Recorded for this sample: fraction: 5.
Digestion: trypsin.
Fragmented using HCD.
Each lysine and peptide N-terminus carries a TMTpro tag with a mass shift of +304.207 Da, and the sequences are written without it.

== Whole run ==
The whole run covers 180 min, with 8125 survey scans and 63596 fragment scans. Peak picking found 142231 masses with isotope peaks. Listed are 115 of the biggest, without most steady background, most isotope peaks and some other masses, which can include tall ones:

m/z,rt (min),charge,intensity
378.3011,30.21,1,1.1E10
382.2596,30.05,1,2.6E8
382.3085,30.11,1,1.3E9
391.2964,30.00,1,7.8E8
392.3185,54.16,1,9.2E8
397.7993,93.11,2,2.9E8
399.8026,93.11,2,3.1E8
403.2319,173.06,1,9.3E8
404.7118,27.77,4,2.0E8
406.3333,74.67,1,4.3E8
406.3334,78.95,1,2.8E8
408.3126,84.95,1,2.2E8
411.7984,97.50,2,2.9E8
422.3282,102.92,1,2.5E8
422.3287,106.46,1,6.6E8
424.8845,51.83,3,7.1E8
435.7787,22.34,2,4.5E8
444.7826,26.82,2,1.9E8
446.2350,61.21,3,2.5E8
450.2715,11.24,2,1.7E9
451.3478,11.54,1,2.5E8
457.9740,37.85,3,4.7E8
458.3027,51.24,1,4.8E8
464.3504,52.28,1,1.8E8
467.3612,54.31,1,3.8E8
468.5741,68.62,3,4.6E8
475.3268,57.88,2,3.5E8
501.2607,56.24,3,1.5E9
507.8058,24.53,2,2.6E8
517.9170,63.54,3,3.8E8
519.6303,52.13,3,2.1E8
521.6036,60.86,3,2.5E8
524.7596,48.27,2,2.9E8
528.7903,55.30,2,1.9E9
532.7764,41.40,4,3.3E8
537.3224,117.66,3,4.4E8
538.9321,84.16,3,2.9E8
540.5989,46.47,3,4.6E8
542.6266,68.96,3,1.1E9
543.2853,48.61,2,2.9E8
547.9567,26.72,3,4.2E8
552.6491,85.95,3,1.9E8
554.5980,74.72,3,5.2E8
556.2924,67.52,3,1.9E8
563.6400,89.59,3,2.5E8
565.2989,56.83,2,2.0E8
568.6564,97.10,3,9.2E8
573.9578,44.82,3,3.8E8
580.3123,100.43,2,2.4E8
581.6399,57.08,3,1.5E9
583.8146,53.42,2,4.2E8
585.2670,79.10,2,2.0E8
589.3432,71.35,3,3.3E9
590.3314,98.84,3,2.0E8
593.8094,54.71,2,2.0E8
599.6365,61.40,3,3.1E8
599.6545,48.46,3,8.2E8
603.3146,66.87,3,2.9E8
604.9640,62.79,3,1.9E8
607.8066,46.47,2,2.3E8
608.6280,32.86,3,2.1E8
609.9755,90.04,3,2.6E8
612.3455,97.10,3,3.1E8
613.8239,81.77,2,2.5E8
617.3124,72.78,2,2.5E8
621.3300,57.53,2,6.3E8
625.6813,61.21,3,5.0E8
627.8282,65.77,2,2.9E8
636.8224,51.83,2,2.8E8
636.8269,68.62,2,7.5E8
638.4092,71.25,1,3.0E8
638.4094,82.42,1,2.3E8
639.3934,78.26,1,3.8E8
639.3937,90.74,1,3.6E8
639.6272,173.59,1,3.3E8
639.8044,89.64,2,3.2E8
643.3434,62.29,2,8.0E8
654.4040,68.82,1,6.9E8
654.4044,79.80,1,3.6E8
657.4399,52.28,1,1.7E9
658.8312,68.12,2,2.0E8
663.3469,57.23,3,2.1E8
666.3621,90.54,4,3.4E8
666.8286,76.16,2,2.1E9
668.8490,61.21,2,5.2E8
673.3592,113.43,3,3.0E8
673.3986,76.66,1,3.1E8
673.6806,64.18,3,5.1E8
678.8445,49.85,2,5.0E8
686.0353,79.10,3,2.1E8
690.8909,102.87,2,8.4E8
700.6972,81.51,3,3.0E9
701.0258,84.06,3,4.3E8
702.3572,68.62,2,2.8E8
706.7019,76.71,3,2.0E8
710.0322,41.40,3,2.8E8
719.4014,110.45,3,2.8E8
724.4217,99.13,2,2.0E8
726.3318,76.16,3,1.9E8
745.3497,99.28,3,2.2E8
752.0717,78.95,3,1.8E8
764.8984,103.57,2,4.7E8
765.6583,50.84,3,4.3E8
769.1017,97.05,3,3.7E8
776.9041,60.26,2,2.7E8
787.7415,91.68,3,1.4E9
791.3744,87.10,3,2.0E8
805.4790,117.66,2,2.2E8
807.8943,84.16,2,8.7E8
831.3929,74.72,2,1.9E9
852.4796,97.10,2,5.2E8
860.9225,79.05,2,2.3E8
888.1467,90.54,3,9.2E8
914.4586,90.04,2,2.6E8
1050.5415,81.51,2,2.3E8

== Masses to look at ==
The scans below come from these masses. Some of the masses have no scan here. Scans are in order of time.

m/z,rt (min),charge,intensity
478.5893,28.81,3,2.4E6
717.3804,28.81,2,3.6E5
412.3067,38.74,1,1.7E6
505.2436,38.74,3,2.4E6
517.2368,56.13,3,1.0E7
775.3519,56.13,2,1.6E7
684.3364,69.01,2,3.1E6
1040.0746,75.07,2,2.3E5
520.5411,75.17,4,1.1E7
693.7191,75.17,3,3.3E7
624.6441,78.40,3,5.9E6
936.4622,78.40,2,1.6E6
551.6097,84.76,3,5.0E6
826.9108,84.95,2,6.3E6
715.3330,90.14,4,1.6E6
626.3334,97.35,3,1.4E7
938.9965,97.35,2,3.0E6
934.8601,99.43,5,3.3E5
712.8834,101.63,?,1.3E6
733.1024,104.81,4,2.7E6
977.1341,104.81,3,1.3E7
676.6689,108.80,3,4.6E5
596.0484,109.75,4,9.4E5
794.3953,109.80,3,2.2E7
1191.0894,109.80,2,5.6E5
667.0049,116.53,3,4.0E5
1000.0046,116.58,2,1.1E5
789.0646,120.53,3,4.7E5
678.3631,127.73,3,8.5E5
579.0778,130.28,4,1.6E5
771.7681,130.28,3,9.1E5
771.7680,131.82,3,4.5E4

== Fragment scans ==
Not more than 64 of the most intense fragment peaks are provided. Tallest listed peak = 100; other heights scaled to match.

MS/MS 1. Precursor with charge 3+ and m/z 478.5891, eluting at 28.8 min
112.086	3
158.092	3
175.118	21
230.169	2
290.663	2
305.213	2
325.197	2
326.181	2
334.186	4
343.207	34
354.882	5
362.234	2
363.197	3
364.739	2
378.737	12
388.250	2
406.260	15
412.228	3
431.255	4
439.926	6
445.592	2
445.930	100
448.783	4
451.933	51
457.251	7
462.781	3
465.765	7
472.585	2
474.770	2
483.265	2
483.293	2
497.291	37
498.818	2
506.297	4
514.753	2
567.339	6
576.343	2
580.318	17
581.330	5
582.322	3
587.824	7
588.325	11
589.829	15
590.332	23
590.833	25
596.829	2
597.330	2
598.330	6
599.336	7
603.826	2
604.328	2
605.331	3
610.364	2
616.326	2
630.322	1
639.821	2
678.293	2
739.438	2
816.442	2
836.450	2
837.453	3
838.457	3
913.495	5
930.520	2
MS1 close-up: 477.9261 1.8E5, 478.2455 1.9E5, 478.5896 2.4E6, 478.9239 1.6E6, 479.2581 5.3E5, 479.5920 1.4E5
Sequence: TPPRPAS(ph)PAR (99%)
Assigned peaks:
112.086  imm(R-17)
158.092  y1-17
175.118  y1
290.663  y6-98^2
305.213  intact tag
325.197  y3-18
326.181  y3-17
343.207  y3
378.737  b4^2
406.260  b1
412.228  y4-98
445.930  precursor-98^3
462.781  b6^2
465.765  y9-98^2
472.585  precursor-18^3
483.265  y5-98
497.291  b7-98^2
514.753  y9^2
580.318  y6-98
581.330  b9-98^2
630.322  b9^2
678.293  y6
739.438  b4-17
930.520  y9-98

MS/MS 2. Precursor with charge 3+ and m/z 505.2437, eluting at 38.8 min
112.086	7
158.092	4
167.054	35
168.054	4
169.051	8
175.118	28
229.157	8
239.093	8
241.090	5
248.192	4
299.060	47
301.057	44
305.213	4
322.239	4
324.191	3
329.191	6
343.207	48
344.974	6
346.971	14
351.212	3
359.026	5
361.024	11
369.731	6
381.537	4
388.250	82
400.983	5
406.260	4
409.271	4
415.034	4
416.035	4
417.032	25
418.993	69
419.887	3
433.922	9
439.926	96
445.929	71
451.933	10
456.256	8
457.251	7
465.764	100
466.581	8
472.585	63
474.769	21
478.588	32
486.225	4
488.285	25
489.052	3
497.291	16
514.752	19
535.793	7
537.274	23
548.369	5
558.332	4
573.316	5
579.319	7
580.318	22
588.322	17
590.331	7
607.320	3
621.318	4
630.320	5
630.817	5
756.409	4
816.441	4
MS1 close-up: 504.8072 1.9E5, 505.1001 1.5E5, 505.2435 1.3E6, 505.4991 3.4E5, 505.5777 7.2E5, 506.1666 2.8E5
Sequence: T(ph)PPRPAS(ph)PAR (35%)
Assigned peaks:
112.086  imm(R-17)
158.092  y1-17
175.118  y1
305.213  intact tag
343.207  y3
351.212  int(PPR)
369.731  b4-98^2
465.764  y9-98^2
472.585  precursor-98^3
486.225  b1
514.752  y9^2
537.274  b7-98^2
580.318  y6-98
621.318  b9-98^2

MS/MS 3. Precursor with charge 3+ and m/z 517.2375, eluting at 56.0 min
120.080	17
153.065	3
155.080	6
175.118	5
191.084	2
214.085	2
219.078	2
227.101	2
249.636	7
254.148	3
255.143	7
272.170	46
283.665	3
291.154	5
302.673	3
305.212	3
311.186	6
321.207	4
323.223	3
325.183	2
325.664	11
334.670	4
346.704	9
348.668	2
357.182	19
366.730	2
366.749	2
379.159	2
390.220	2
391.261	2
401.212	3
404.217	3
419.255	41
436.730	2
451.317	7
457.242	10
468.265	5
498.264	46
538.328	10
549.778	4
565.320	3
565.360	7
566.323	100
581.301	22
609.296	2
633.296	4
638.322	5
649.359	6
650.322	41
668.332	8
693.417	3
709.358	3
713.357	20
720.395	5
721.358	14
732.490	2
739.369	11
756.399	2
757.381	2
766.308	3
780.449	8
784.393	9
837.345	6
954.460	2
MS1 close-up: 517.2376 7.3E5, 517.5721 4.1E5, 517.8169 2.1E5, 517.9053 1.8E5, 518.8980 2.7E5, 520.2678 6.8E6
Sequence: NFM(ox)AST(ph)PEPR (99%)
Assigned peaks:
120.080  imm(F)
175.118  y1
191.084  int(M(ox)A-28)
219.078  int(M(ox)A)
227.101  int(PE)
249.636  y4^2
255.143  y2-17
272.170  y2
291.154  y5-98^2
305.212  intact tag
334.670  y6-98^2
391.261  a1
401.212  y3
419.255  b1
498.264  y4
538.328  a2
566.323  b2
581.301  y5-98
649.359  b3-64
668.332  y6-98
713.357  b3
720.395  b4-64
739.369  y7-98
756.399  a4
766.308  y6
784.393  b4
837.345  y7
954.460  b6-98

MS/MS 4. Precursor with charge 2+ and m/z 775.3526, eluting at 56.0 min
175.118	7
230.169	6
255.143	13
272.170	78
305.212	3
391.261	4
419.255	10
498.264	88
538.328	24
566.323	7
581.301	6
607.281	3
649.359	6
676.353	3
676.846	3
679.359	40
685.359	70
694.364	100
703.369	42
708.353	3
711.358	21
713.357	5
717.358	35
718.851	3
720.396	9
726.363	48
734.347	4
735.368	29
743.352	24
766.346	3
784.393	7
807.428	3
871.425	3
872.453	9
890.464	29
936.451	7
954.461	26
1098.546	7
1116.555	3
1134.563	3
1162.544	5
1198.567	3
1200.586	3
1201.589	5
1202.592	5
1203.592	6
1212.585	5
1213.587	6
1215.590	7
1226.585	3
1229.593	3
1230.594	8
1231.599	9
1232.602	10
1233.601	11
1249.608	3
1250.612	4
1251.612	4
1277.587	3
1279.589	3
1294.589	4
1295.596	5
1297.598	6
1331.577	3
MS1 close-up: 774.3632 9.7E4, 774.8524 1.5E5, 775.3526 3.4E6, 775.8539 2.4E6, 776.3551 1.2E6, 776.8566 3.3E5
The same neutral mass as scan 3, in a different charge state and at about the same time. The peaks in common include that scan's b1, b2, b3, b4, y1, y2 and y4.
Sequence: NFM(ox)AST(ph)PEPR (99%)
Assigned peaks:
175.118  y1
255.143  y2-17
272.170  y2
305.212  intact tag
391.261  a1
419.255  b1
498.264  y4
538.328  a2
566.323  b2
581.301  y5-98
649.359  b3-64
685.359  a3
713.357  b3
720.396  b4-64
726.363  precursor-98^2
743.352  precursor-64^2
766.346  precursor-18^2
784.393  b4
807.428  b5-64
871.425  b5
954.461  b6-98

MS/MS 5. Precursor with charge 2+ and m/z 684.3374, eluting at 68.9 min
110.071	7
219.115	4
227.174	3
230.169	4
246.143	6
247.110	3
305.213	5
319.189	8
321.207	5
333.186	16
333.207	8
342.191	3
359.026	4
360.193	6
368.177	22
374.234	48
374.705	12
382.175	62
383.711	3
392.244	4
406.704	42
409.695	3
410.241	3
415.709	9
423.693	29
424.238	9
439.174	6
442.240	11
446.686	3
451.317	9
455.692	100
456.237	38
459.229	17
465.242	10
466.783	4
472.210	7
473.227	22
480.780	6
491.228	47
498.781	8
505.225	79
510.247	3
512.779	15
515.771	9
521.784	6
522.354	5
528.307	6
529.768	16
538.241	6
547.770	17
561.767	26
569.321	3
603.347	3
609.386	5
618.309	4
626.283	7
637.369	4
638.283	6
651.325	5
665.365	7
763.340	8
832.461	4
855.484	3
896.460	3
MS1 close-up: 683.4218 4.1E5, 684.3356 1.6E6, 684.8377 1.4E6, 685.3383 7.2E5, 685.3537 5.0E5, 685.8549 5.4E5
Sequence: S(ph)PGHM(ox)VILN (99%)
Assigned peaks:
110.071  imm(H)
219.115  int(M(ox)V-28)
227.174  int(IL)
246.143  y2
247.110  int(M(ox)V)
305.213  intact tag
333.186  b4-98^2
360.193  int(M(ox)VI)
382.175  b4^2
406.704  b5-98^2
439.174  int(PGHM(ox))
446.686  b5-18^2
455.692  b5^2
456.237  b6-98^2
472.210  b1
505.225  b6^2
512.779  b7-98^2
528.307  b3-98
538.241  int(PGHM(ox)V)
561.767  b7^2
569.321  b8-98^2
618.309  b8^2
626.283  b3
651.325  int(PGHM(ox)VI)
665.365  b4-98
763.340  b4
832.461  y8-64
896.460  y8

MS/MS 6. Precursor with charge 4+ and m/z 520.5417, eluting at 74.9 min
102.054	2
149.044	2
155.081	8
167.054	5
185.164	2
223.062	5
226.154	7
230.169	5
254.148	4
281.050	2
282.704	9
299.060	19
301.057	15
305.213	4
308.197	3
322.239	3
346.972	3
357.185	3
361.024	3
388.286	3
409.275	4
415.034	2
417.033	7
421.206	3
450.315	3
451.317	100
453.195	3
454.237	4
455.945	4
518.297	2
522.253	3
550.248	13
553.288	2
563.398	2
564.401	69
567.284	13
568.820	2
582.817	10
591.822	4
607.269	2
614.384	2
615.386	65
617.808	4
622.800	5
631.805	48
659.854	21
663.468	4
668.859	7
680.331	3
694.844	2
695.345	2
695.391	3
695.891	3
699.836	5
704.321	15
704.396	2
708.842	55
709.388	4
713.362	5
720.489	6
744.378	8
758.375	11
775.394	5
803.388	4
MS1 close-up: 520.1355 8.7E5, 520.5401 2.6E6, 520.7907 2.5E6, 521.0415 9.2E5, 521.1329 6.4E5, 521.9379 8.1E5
Sequence: ART(ph)PPPEEPGVLK (95%)
Assigned peaks:
102.054  imm(E)
155.081  int(PG)
254.148  int(PGV)
282.704  y2^2
305.213  intact tag
308.197  b3-98^2
357.185  b3^2
409.275  y5^2
421.206  int(PPPE)
451.317  y1
453.195  int(PPEE)
454.237  b5^2
518.297  b7-98^2
550.248  int(PPPEE)
564.401  y2
567.284  b7^2
582.817  b8-98^2
607.269  int(PPEEPG)
615.386  b3-98
622.800  b8-18^2
631.805  b8^2
659.854  b10-98^2
663.468  y3
680.331  b9^2
695.345  b3-18
699.836  b10-18^2
708.842  b10^2
709.388  b11-98^2
713.362  b3
720.489  y4
758.375  b11^2

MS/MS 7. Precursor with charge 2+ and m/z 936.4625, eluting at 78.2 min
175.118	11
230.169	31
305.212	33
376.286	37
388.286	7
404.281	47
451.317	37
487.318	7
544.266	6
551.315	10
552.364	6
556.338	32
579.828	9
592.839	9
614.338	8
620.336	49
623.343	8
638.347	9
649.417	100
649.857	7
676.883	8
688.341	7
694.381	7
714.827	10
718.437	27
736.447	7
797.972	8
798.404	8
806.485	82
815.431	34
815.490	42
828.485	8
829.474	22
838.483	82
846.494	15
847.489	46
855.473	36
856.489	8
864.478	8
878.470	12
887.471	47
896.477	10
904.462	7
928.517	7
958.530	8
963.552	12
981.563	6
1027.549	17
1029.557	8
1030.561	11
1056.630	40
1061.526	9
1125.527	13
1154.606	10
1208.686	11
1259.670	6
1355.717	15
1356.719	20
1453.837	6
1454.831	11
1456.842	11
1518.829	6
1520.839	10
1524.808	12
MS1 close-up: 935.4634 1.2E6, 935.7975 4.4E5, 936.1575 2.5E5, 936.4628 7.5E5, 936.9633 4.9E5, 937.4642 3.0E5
Sequence: VM(ox)S(ph)PLQS(ph)PTK (99%)
Assigned peaks:
305.212  intact tag
376.286  a1
404.281  b1
451.317  y1
487.318  b2-64
551.315  b2
552.364  y2
620.336  b3-98
649.417  y3
718.437  y4-98
798.404  y4-18
846.494  y5-98
887.471  precursor-98^2
904.462  precursor-64^2
958.530  b6-98
1056.630  y7-98
1125.527  b7-98
1154.606  y7

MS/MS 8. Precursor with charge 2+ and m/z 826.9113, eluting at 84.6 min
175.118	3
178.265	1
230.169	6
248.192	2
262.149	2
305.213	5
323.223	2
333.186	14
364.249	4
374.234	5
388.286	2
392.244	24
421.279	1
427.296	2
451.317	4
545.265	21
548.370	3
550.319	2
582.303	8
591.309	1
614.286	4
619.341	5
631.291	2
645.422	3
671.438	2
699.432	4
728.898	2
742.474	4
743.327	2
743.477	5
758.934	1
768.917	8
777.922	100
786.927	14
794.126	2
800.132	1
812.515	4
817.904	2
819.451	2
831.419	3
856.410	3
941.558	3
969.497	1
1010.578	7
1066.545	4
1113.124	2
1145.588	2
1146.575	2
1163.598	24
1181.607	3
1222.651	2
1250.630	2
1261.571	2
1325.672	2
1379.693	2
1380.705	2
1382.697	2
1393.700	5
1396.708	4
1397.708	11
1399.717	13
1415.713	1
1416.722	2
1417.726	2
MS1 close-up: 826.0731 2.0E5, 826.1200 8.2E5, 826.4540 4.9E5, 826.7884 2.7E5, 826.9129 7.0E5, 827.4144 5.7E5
Sequence: SPPLLES(ph)PDASR (99%)
Assigned peaks:
175.118  y1
262.149  y2
305.213  intact tag
333.186  y3
364.249  a1
392.244  b1
421.279  int(PPLL)
545.265  y5
550.319  int(PPLLE)
582.303  y11-98^2
614.286  y6-98
631.291  y11^2
671.438  a4
699.432  b4
743.327  y7-98
777.922  precursor-98^2
812.515  b5
817.904  precursor-18^2
856.410  y8-98
941.558  b6
969.497  y9-98
1010.578  b7-98
1066.545  y10-98
1163.598  y11-98
1222.651  b9-98
1261.571  y11

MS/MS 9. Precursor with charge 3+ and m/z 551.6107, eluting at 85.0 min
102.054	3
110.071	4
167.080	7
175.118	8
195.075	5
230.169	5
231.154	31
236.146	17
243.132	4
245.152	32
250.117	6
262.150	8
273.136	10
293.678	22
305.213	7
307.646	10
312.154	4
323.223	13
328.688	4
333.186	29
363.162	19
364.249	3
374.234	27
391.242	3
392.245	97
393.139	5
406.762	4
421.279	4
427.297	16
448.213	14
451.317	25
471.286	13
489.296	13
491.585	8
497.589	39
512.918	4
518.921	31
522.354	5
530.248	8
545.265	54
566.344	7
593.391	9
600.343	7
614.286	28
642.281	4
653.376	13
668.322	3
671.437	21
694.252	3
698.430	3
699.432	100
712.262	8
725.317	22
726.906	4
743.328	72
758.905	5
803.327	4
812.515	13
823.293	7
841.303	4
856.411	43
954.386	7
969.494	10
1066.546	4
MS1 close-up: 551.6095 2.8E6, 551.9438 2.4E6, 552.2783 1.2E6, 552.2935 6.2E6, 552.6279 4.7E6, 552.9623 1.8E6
Same neutral mass as scan 8, at another charge and at about the same time. Shared peaks include scan 8's b1, b4, b5, y1, y2, y3 and y5.
Sequence: SPPLLES(ph)PDASR (99%)
Assigned peaks:
102.054  imm(E)
175.118  y1
243.132  int(LE)
262.150  y2
273.136  y5^2
305.213  intact tag
307.646  y6-98^2
333.186  y3
364.249  a1
392.245  b1
421.279  int(PPLL)
448.213  y4
471.286  b2-18
489.296  b2
545.265  y5
614.286  y6-98
671.437  a4
694.252  y6-18
699.432  b4
712.262  y6
743.328  y7-98
812.515  b5
823.293  y7-18
841.303  y7
856.411  y8-98
954.386  y8
969.494  y9-98
1066.546  y10-98

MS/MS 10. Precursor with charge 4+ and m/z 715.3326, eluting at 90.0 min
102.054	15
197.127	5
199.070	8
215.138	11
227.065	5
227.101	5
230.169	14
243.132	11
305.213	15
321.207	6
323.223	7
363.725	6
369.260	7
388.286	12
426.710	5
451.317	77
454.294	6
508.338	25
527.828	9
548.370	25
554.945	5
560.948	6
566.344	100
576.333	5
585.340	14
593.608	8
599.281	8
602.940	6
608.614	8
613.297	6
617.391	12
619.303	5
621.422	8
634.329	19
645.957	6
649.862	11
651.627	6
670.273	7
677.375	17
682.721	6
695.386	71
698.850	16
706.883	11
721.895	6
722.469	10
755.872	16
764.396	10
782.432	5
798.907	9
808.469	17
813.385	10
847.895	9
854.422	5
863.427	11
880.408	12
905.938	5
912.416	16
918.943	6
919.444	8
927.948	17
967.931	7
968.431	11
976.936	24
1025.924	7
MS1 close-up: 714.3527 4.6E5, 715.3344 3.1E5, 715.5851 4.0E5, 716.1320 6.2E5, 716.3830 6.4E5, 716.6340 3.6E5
Sequence: KTS(ph)FDENDS(ph)EELEDK (75%); or KT(ph)SFDENDS(ph)EELEDK (25%)
Assigned peaks, taking the likeliest candidate:
102.054  imm(E)
215.138  int(EL-28)
243.132  int(EL)
305.213  intact tag
369.260  b1^2
451.317  y1
454.294  b3-98^2
527.828  b4-98^2
566.344  y2
585.340  b5-98^2
634.329  b5^2
649.862  b6-98^2
677.375  y3-18
695.386  y3
698.850  b6^2
706.883  b7-98^2
755.872  b7^2
764.396  b8-98^2
808.469  y4
813.385  b8^2
847.895  b9-98^2
912.416  b10-98^2
976.936  b11-98^2
1025.924  b11^2

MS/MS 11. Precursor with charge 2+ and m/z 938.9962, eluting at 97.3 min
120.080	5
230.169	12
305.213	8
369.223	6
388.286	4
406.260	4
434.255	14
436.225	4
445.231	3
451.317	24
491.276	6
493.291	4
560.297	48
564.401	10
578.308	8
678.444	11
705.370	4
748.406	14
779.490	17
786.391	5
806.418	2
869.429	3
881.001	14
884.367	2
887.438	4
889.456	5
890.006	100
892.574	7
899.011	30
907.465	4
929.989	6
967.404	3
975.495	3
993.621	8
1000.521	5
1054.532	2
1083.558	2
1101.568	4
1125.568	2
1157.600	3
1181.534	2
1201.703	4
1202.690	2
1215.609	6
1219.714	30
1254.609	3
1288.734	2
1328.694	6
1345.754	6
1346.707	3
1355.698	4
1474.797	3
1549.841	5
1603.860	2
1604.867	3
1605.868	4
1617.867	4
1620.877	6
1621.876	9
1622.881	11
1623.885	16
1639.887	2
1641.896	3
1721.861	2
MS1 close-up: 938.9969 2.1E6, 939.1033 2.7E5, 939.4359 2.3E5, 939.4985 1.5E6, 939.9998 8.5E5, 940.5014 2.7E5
Sequence: EGS(ph)PETLTNLK (98%)
Assigned peaks:
305.213  intact tag
406.260  a1
434.255  b1
451.317  y1
491.276  b2
560.297  b3-98
564.401  y2
678.444  y3
779.490  y4
786.391  b5-98
884.367  b5
887.438  b6-98
890.006  precursor-98^2
892.574  y5
929.989  precursor-18^2
967.404  b6-18
993.621  y6
1000.521  b7-98
1101.568  b8-98
1181.534  b8-18
1201.703  y8-18
1202.690  y8-17
1215.609  b9-98
1219.714  y8
1288.734  y9-98
1328.694  b10-98
1345.754  y10-98

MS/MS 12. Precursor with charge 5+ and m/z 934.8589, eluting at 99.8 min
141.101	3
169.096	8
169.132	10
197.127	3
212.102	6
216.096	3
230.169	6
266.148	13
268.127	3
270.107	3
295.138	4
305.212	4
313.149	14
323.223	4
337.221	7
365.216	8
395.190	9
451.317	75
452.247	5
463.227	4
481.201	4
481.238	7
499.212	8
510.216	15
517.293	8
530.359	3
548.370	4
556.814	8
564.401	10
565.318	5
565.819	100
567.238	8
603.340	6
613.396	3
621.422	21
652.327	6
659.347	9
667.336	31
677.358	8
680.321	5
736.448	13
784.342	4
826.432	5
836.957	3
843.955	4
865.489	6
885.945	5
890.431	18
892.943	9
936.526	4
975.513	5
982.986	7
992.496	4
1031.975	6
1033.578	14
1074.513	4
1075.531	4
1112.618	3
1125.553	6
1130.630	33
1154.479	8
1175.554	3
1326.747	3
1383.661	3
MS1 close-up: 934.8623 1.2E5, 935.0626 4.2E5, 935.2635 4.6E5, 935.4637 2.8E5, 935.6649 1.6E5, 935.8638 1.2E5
Sequence: M(ox)SQPGS(ph)PSPKT(ph)PTPSTPGDTQPNTPAPVPPAEDGIK (35%); or M(ox)SQPGS(ph)PS(ph)PKTPTPSTPGDTQPNTPAPVPPAEDGIK (30%); or M(ox)SQPGSPS(ph)PKT(ph)PTPSTPGDTQPNTPAPVPPAEDGIK (5%)
Assigned peaks, taking the likeliest candidate:
141.101  int(PA-28)
169.096  int(PA)
169.132  int(PV-28)
197.127  int(PV)
212.102  int(PN)
216.096  int(SQ)
266.148  int(PAP)
270.107  int(PGD)
295.138  int(SQP-18)
305.212  intact tag
313.149  int(SQP)
365.216  int(PAPV)
395.190  int(PPAE)
451.317  y1
452.247  b1
481.238  int(PNTPA)
499.212  int(PGDTQ)
510.216  int(PPAED)
517.293  y7^2
530.359  int(PK)
556.814  y8-18^2
564.401  y2
565.819  y8^2
567.238  int(PPAEDG)
603.340  b3-64
621.422  y3
667.336  b3
736.448  y4
865.489  y5
890.431  b6-98
892.943  b11-98^2
936.526  y6
1031.975  b13-18^2
1033.578  y7
1074.513  b8-98
1112.618  y8-18
1130.630  y8
1154.479  b8-18
1326.747  y10
1383.661  b21-98^2

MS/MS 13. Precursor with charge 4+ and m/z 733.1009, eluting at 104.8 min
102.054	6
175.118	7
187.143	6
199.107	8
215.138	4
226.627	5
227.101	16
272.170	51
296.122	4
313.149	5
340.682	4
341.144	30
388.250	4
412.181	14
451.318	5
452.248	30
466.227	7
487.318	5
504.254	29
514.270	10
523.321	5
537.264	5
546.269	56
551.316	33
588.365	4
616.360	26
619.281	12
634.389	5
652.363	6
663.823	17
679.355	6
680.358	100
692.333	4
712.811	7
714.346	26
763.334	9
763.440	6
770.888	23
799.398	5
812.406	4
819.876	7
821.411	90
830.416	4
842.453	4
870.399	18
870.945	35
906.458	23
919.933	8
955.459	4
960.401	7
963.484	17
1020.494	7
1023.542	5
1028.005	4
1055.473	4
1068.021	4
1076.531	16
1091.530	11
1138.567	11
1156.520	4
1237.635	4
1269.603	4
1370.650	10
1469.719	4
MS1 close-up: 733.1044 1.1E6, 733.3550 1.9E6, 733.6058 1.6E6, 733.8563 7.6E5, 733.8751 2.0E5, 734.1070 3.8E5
Sequence: M(ox)VEPENAVTITPLRPEDDYS(ph)PR (99%)
Assigned peaks:
102.054  imm(E)
175.118  y1
187.143  int(TI-28)
199.107  int(TP)
215.138  int(TI)
227.101  int(EP)
272.170  y2
341.144  int(PEN)
412.181  int(PENA)
452.248  b1
487.318  b2-64
504.254  y4-98
523.321  a2
551.316  b2
616.360  b3-64
619.281  y5-98
652.363  a3
663.823  y11-98^2
680.358  b3
712.811  y11^2
714.346  y12-98^2
763.334  y12^2
770.888  y13-98^2
819.876  y13^2
821.411  y14-98^2
842.453  b5-64
870.399  y14^2
870.945  y15-98^2
906.458  b5
919.933  y15^2
955.459  y16^2
960.401  y8-98
963.484  y17-98^2
1020.494  b6
1028.005  y18-98^2
1076.531  y19-98^2
1091.530  b7

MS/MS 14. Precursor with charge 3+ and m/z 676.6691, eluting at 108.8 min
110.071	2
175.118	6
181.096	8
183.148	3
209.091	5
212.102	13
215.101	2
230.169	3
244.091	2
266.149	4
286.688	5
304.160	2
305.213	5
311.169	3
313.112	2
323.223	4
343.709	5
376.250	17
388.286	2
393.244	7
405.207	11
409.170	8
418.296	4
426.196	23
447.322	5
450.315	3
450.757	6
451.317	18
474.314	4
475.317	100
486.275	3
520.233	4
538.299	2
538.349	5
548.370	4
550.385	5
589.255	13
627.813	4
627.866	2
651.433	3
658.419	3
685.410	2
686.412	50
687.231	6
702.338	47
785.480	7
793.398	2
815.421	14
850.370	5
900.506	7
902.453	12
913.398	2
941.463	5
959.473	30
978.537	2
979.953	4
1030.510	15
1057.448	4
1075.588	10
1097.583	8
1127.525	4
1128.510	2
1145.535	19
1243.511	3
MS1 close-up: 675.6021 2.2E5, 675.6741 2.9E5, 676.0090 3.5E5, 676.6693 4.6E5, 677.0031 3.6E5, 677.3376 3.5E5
Sequence: AVPNVDAGSIIS(ph)DTER (99%)
Assigned peaks:
175.118  y1
212.102  int(PN)
215.101  int(VD)
244.091  int(DAG)
304.160  y2
305.213  intact tag
311.169  int(VPN)
376.250  b1
405.207  y3
426.196  int(PNVD)
447.322  a2
475.317  b2
520.233  y4
589.255  y5-98
658.419  a4
686.412  b4
687.231  y5
702.338  y6-98
785.480  b5
815.421  y7-98
900.506  b6
902.453  y8-98
913.398  y7
959.473  y9-98
1030.510  y10-98
1057.448  y9
1097.583  b9-18
1145.535  y11-98
1243.511  y11

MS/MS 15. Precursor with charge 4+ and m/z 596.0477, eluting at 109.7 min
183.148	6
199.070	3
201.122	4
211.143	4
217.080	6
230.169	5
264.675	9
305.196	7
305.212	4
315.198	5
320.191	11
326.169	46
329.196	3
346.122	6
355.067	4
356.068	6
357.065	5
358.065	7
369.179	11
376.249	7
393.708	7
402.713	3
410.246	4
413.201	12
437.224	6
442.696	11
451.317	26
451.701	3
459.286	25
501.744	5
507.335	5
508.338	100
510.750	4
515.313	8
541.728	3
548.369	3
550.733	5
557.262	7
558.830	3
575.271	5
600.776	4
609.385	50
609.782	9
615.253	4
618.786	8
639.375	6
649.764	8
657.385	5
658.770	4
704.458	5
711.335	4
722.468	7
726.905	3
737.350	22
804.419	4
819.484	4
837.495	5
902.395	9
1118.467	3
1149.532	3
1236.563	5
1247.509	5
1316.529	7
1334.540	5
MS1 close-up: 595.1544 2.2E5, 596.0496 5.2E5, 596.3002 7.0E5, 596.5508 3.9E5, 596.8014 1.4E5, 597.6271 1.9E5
Sequence: AT(ph)PTM(ox)SEESPLDLTGK (99%)
Assigned peaks:
183.148  int(PL-28)
199.070  int(SE-18)
211.143  int(PL)
217.080  int(SE)
305.196  y3^2
305.212  intact tag
326.169  int(PLD)
346.122  int(SEE)
376.249  b1
410.246  y5-18^2
413.201  int(SPLD)
451.317  y1
459.286  b2-98
508.338  y2
515.313  y7-18^2
557.262  b2
558.830  y8-18^2
609.385  y3
657.385  b4-98
704.458  y4-18
722.468  y4
737.350  b4-18
804.419  b5-98
819.484  y5-18
837.495  y5
902.395  b5
1118.467  b7
1149.532  b8-98
1236.563  b9-98
1247.509  b8
1316.529  b9-18
1334.540  b9

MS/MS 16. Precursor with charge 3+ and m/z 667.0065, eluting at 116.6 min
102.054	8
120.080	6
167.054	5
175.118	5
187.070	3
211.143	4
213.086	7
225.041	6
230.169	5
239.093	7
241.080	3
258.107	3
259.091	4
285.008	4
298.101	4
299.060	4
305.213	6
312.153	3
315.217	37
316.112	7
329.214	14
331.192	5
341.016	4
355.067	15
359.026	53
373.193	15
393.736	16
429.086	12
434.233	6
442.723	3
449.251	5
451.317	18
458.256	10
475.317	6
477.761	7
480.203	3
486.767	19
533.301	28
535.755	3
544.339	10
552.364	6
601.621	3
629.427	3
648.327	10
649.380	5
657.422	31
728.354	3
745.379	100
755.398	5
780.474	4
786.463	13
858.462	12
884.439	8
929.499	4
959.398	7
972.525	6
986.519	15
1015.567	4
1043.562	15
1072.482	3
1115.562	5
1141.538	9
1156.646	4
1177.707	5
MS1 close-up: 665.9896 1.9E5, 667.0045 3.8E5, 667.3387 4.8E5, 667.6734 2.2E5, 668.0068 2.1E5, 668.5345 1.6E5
Sequence: GIS(ph)LEEGALPDVSATR (99%)
Assigned peaks:
102.054  imm(E)
175.118  y1
187.070  int(EG)
211.143  int(LP)
213.086  int(PD)
241.080  int(EE-18)
258.107  int(EGA)
259.091  int(EE)
298.101  int(EEG-18)
305.213  intact tag
312.153  int(PDV)
316.112  int(EEG)
373.193  y7^2
434.233  y4
475.317  b2
533.301  y5
544.339  b3-98
648.327  y6
657.422  b4-98
728.354  y7-17
745.379  y7
755.398  b4
786.463  b5-98
858.462  y8
884.439  b5
929.499  y9
972.525  b7-98
986.519  y10
1043.562  b8-98
1115.562  y11
1141.538  b8
1156.646  b9-98

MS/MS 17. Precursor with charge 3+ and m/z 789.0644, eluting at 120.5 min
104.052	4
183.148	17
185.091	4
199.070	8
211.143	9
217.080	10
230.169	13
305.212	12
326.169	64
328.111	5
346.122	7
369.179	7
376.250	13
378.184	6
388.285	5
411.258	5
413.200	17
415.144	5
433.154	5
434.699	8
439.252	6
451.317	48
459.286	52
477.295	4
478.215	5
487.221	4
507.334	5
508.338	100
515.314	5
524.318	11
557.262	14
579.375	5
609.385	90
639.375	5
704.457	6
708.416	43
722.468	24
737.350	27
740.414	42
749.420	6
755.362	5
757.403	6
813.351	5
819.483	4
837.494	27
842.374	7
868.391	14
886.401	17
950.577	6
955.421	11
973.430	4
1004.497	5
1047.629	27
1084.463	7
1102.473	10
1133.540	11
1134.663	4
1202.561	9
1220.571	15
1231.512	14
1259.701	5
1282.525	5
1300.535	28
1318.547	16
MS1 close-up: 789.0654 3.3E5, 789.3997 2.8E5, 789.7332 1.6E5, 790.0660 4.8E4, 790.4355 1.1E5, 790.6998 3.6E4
Relative to scan 15, this peptide measures about 15.99 Da lighter. The peaks in common include that scan's b1, b2, y1, y2, y3, y4 and y5. Moved by the same mass: that scan's b5 to 886.401, b7 to 1102.473, b8 to 1231.512, b9 to 1318.547.
Sequence: AT(ph)PTMSEESPLDLTGK (99%)
Assigned peaks:
104.052  imm(M)
183.148  int(PL-28)
185.091  int(SP)
199.070  int(SE-18)
211.143  int(PL)
217.080  int(SE)
305.212  intact tag
326.169  int(PLD)
328.111  int(SEE-18)
346.122  int(SEE)
376.250  b1
413.200  int(SPLD)
433.154  int(SEES)
439.252  int(PLDL)
451.317  y1
459.286  b2-98
508.338  y2
515.314  y7-18^2
524.318  y7^2
557.262  b2
609.385  y3
704.457  y4-18
722.468  y4
737.350  b4-18
755.362  b4
819.483  y5-18
837.494  y5
868.391  b5-18
886.401  b5
950.577  y6
955.421  b6-18
973.430  b6
1004.497  b7-98
1047.629  y7
1084.463  b7-18
1102.473  b7
1133.540  b8-98
1134.663  y8
1220.571  b9-98
1231.512  b8
1300.535  b9-18
1318.547  b9

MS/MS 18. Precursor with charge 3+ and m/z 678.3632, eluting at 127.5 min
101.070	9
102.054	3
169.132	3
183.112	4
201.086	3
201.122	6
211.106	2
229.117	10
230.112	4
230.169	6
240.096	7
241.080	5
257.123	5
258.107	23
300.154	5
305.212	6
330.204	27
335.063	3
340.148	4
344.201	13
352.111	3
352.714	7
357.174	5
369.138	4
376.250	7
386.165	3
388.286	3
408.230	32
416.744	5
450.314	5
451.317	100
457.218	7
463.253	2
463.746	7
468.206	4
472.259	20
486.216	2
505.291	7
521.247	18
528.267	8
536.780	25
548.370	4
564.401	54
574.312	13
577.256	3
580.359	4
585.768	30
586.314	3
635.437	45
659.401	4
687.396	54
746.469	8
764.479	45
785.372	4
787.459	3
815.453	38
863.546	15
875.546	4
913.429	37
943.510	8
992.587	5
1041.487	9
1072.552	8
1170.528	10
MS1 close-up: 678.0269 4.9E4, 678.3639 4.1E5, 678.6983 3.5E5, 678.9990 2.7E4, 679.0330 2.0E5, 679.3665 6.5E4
Sequence: AES(ph)LQQEVEALK (99%)
Assigned peaks:
101.070  imm(Q)
102.054  imm(E)
201.086  int(EA)
201.122  int(EV-28)
211.106  int(EV-18)
229.117  int(EV)
230.112  int(QE-28)
240.096  int(QE-18)
257.123  int(QQ)
258.107  int(QE)
300.154  int(VEA)
305.212  intact tag
357.174  int(QEV)
376.250  b1
386.165  int(QQE)
451.317  y1
486.216  int(QEVE)
505.291  b2
564.401  y2
574.312  b3-98
635.437  y3
687.396  b4-98
746.469  y4-18
764.479  y4
785.372  b4
815.453  b5-98
863.546  y5
913.429  b5
943.510  b6-98
992.587  y6
1041.487  b6
1072.552  b7-98
1170.528  b7

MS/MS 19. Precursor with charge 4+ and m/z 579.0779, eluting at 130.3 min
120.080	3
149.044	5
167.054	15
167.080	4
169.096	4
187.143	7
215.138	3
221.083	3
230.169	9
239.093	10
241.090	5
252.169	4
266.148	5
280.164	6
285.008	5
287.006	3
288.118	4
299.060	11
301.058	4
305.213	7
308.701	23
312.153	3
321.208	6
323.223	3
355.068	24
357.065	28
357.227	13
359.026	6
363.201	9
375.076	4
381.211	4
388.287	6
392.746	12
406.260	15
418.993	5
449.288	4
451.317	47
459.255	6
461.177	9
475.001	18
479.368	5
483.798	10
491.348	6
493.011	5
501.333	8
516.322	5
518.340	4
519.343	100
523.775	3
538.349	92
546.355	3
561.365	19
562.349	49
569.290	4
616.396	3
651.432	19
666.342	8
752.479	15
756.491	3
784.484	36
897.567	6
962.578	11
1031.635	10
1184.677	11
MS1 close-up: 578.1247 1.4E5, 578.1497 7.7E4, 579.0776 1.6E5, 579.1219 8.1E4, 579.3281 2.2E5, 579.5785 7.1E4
Sequence: TLPPAISAEPS(ph)ITLSK (95%)
Assigned peaks:
169.096  int(PA)
187.143  int(IT-28)
215.138  int(IT)
266.148  int(PPA)
288.118  int(SAE)
305.213  intact tag
406.260  b1
451.317  y1
491.348  a2
501.333  b2-18
516.322  y7-98^2
519.343  b2
538.349  y2
569.290  int(PAISAE)
616.396  b3
651.432  y3
752.479  y4
756.491  a5
784.484  b5
897.567  b6
1031.635  y7-98
1184.677  b9

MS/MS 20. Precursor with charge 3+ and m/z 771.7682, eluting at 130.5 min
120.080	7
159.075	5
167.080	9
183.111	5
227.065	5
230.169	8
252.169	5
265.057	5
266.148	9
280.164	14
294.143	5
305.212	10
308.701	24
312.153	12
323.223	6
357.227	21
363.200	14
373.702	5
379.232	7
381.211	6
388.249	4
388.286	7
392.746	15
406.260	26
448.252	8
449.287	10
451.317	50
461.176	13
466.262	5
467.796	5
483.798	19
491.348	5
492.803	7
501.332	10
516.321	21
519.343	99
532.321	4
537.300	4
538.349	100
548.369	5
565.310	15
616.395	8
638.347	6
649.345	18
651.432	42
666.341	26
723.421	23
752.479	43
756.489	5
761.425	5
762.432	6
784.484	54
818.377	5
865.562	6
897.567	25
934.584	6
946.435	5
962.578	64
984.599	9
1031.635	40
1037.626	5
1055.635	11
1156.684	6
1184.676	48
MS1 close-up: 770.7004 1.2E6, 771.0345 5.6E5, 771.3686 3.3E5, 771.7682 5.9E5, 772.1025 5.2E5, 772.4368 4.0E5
Same neutral mass as scan 19, at another charge and at about the same time. The peaks in common include that scan's b3, b5, b6, b9, y1, y2, y3 and y4.
Sequence: TLPPAISAEPS(ph)ITLSK (99%)
Assigned peaks:
159.075  int(SA)
265.057  int(PS(ph))
266.148  int(PPA)
305.212  intact tag
379.232  int(LPPA)
406.260  b1
451.317  y1
466.262  int(PPAIS)
467.796  y6-98^2
491.348  a2
501.332  b2-18
516.321  y7-98^2
519.343  b2
537.300  int(PPAISA)
538.349  y2
565.310  y7^2
616.395  b3
651.432  y3
752.479  y4
756.489  a5
784.484  b5
865.562  y5
897.567  b6
934.584  y6-98
984.599  b7
1031.635  y7-98
1037.626  b8-18
1055.635  b8
1156.684  a9
1184.676  b9

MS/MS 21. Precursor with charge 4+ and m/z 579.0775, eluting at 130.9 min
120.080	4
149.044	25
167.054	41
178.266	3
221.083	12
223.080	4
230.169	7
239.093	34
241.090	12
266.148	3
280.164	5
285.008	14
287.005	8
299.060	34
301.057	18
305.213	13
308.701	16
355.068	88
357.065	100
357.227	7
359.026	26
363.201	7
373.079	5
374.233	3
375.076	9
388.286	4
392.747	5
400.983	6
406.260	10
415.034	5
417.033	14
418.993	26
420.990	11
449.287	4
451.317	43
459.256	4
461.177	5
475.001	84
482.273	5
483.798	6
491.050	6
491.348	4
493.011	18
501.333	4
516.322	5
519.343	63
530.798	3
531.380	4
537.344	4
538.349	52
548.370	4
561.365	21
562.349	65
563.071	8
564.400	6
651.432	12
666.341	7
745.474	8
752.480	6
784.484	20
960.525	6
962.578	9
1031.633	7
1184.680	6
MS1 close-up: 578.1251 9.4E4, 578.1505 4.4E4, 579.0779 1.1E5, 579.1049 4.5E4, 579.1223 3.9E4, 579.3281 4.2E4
Same precursor as scan 19. Recurring here: scan 19's b1, b2, b5, b9, y1, y2, y3 and y4.
Sequence: TLPPAISAEPS(ph)ITLSK (90%); or TLPPAIS(ph)AEPSITLSK (5%)
Assigned peaks, taking the likeliest candidate:
266.148  int(PPA)
305.213  intact tag
406.260  b1
451.317  y1
491.348  a2
501.333  b2-18
516.322  y7-98^2
519.343  b2
538.349  y2
651.432  y3
752.480  y4
784.484  b5
1031.633  y7-98
1184.680  b9

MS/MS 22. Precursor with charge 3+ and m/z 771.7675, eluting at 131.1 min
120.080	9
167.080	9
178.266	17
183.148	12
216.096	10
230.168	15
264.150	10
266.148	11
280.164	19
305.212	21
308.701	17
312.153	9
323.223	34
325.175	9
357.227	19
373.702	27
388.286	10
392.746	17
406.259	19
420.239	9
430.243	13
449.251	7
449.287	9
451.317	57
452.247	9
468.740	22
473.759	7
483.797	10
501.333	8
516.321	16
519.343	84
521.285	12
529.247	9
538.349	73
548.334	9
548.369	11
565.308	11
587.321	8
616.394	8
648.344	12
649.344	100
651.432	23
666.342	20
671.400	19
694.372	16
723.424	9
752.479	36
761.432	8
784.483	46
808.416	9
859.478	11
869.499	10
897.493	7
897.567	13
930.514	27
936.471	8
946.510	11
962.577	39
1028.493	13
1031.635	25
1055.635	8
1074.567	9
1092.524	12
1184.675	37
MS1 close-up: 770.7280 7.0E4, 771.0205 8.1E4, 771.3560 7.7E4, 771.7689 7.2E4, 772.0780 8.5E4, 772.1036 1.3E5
The same neutral mass as scan 21, at another charge and at about the same time. The peaks in common include that scan's b1, b2, b5, b9, y1, y2, y3 and y4.
Sequence: TLPPAISAEPS(ph)ITLSK (99%)
Assigned peaks:
266.148  int(PPA)
305.212  intact tag
406.259  b1
451.317  y1
501.333  b2-18
516.321  y7-98^2
519.343  b2
538.349  y2
565.308  y7^2
616.394  b3
651.432  y3
752.479  y4
784.483  b5
897.567  b6
1031.635  y7-98
1055.635  b8
1184.675  b9

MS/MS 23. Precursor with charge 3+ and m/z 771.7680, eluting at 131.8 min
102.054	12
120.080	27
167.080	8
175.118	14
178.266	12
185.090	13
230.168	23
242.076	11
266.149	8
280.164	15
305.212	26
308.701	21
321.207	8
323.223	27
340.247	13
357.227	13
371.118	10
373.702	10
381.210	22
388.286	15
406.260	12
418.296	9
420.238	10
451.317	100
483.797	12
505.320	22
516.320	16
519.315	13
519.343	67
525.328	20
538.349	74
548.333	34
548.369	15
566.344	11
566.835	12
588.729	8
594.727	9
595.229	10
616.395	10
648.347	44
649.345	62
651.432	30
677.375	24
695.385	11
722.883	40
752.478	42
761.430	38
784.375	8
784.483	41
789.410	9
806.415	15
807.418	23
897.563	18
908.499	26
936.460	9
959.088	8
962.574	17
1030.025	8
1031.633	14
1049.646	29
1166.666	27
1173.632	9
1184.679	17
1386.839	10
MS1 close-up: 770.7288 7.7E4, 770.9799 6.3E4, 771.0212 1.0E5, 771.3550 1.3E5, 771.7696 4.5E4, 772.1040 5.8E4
Same neutral mass as scan 19, at another charge, but 2 min later. A modification may sit on another residue here, which would move the fragments between the two sites. Shared peaks include that scan's b2, b3, b5, b6, y1, y2, y3 and y4.
Sequence: TLPPAIS(ph)AEPSITLSK (99%)
Assigned peaks:
102.054  imm(E)
266.149  int(PPA)
305.212  intact tag
406.260  b1
451.317  y1
516.320  y7-18^2
519.343  b2
525.328  y7^2
538.349  y2
616.395  b3
651.432  y3
752.478  y4
784.483  b5
897.563  b6
1031.633  y7-18
1049.646  y7
1166.666  b9-98

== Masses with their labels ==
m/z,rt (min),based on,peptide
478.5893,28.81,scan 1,TPPRPAS(ph)PAR
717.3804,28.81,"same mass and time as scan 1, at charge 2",TPPRPAS(ph)PAR
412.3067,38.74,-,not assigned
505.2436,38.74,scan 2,T(ph)PPRPAS(ph)PAR (only a guess)
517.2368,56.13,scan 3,NFM(ox)AST(ph)PEPR
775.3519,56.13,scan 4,NFM(ox)AST(ph)PEPR
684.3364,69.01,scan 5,S(ph)PGHM(ox)VILN
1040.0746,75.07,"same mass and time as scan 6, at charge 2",ART(ph)PPPEEPGVLK
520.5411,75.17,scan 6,ART(ph)PPPEEPGVLK
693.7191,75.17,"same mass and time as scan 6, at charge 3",ART(ph)PPPEEPGVLK
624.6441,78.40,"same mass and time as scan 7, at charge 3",VM(ox)S(ph)PLQS(ph)PTK
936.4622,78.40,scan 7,VM(ox)S(ph)PLQS(ph)PTK
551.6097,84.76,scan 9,SPPLLES(ph)PDASR
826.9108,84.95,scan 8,SPPLLES(ph)PDASR
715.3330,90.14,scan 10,KTS(ph)FDENDS(ph)EELEDK (site uncertain)
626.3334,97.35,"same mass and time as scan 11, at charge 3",EGS(ph)PETLTNLK
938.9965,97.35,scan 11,EGS(ph)PETLTNLK
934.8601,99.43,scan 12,M(ox)SQPGS(ph)PSPKT(ph)PTPSTPGDTQPNTPAPVPPAEDGIK (only a guess)
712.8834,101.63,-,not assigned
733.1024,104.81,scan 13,M(ox)VEPENAVTITPLRPEDDYS(ph)PR
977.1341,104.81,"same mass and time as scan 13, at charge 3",M(ox)VEPENAVTITPLRPEDDYS(ph)PR
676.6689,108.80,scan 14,AVPNVDAGSIIS(ph)DTER
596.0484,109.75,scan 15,AT(ph)PTM(ox)SEESPLDLTGK
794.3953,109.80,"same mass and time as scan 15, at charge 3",AT(ph)PTM(ox)SEESPLDLTGK
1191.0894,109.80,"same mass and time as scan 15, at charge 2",AT(ph)PTM(ox)SEESPLDLTGK
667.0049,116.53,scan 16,GIS(ph)LEEGALPDVSATR
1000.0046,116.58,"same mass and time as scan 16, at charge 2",GIS(ph)LEEGALPDVSATR
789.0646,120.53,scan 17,AT(ph)PTMSEESPLDLTGK
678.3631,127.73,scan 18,AES(ph)LQQEVEALK
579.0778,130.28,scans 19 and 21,TLPPAISAEPS(ph)ITLSK
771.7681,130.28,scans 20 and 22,TLPPAISAEPS(ph)ITLSK
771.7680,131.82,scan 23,TLPPAIS(ph)AEPSITLSK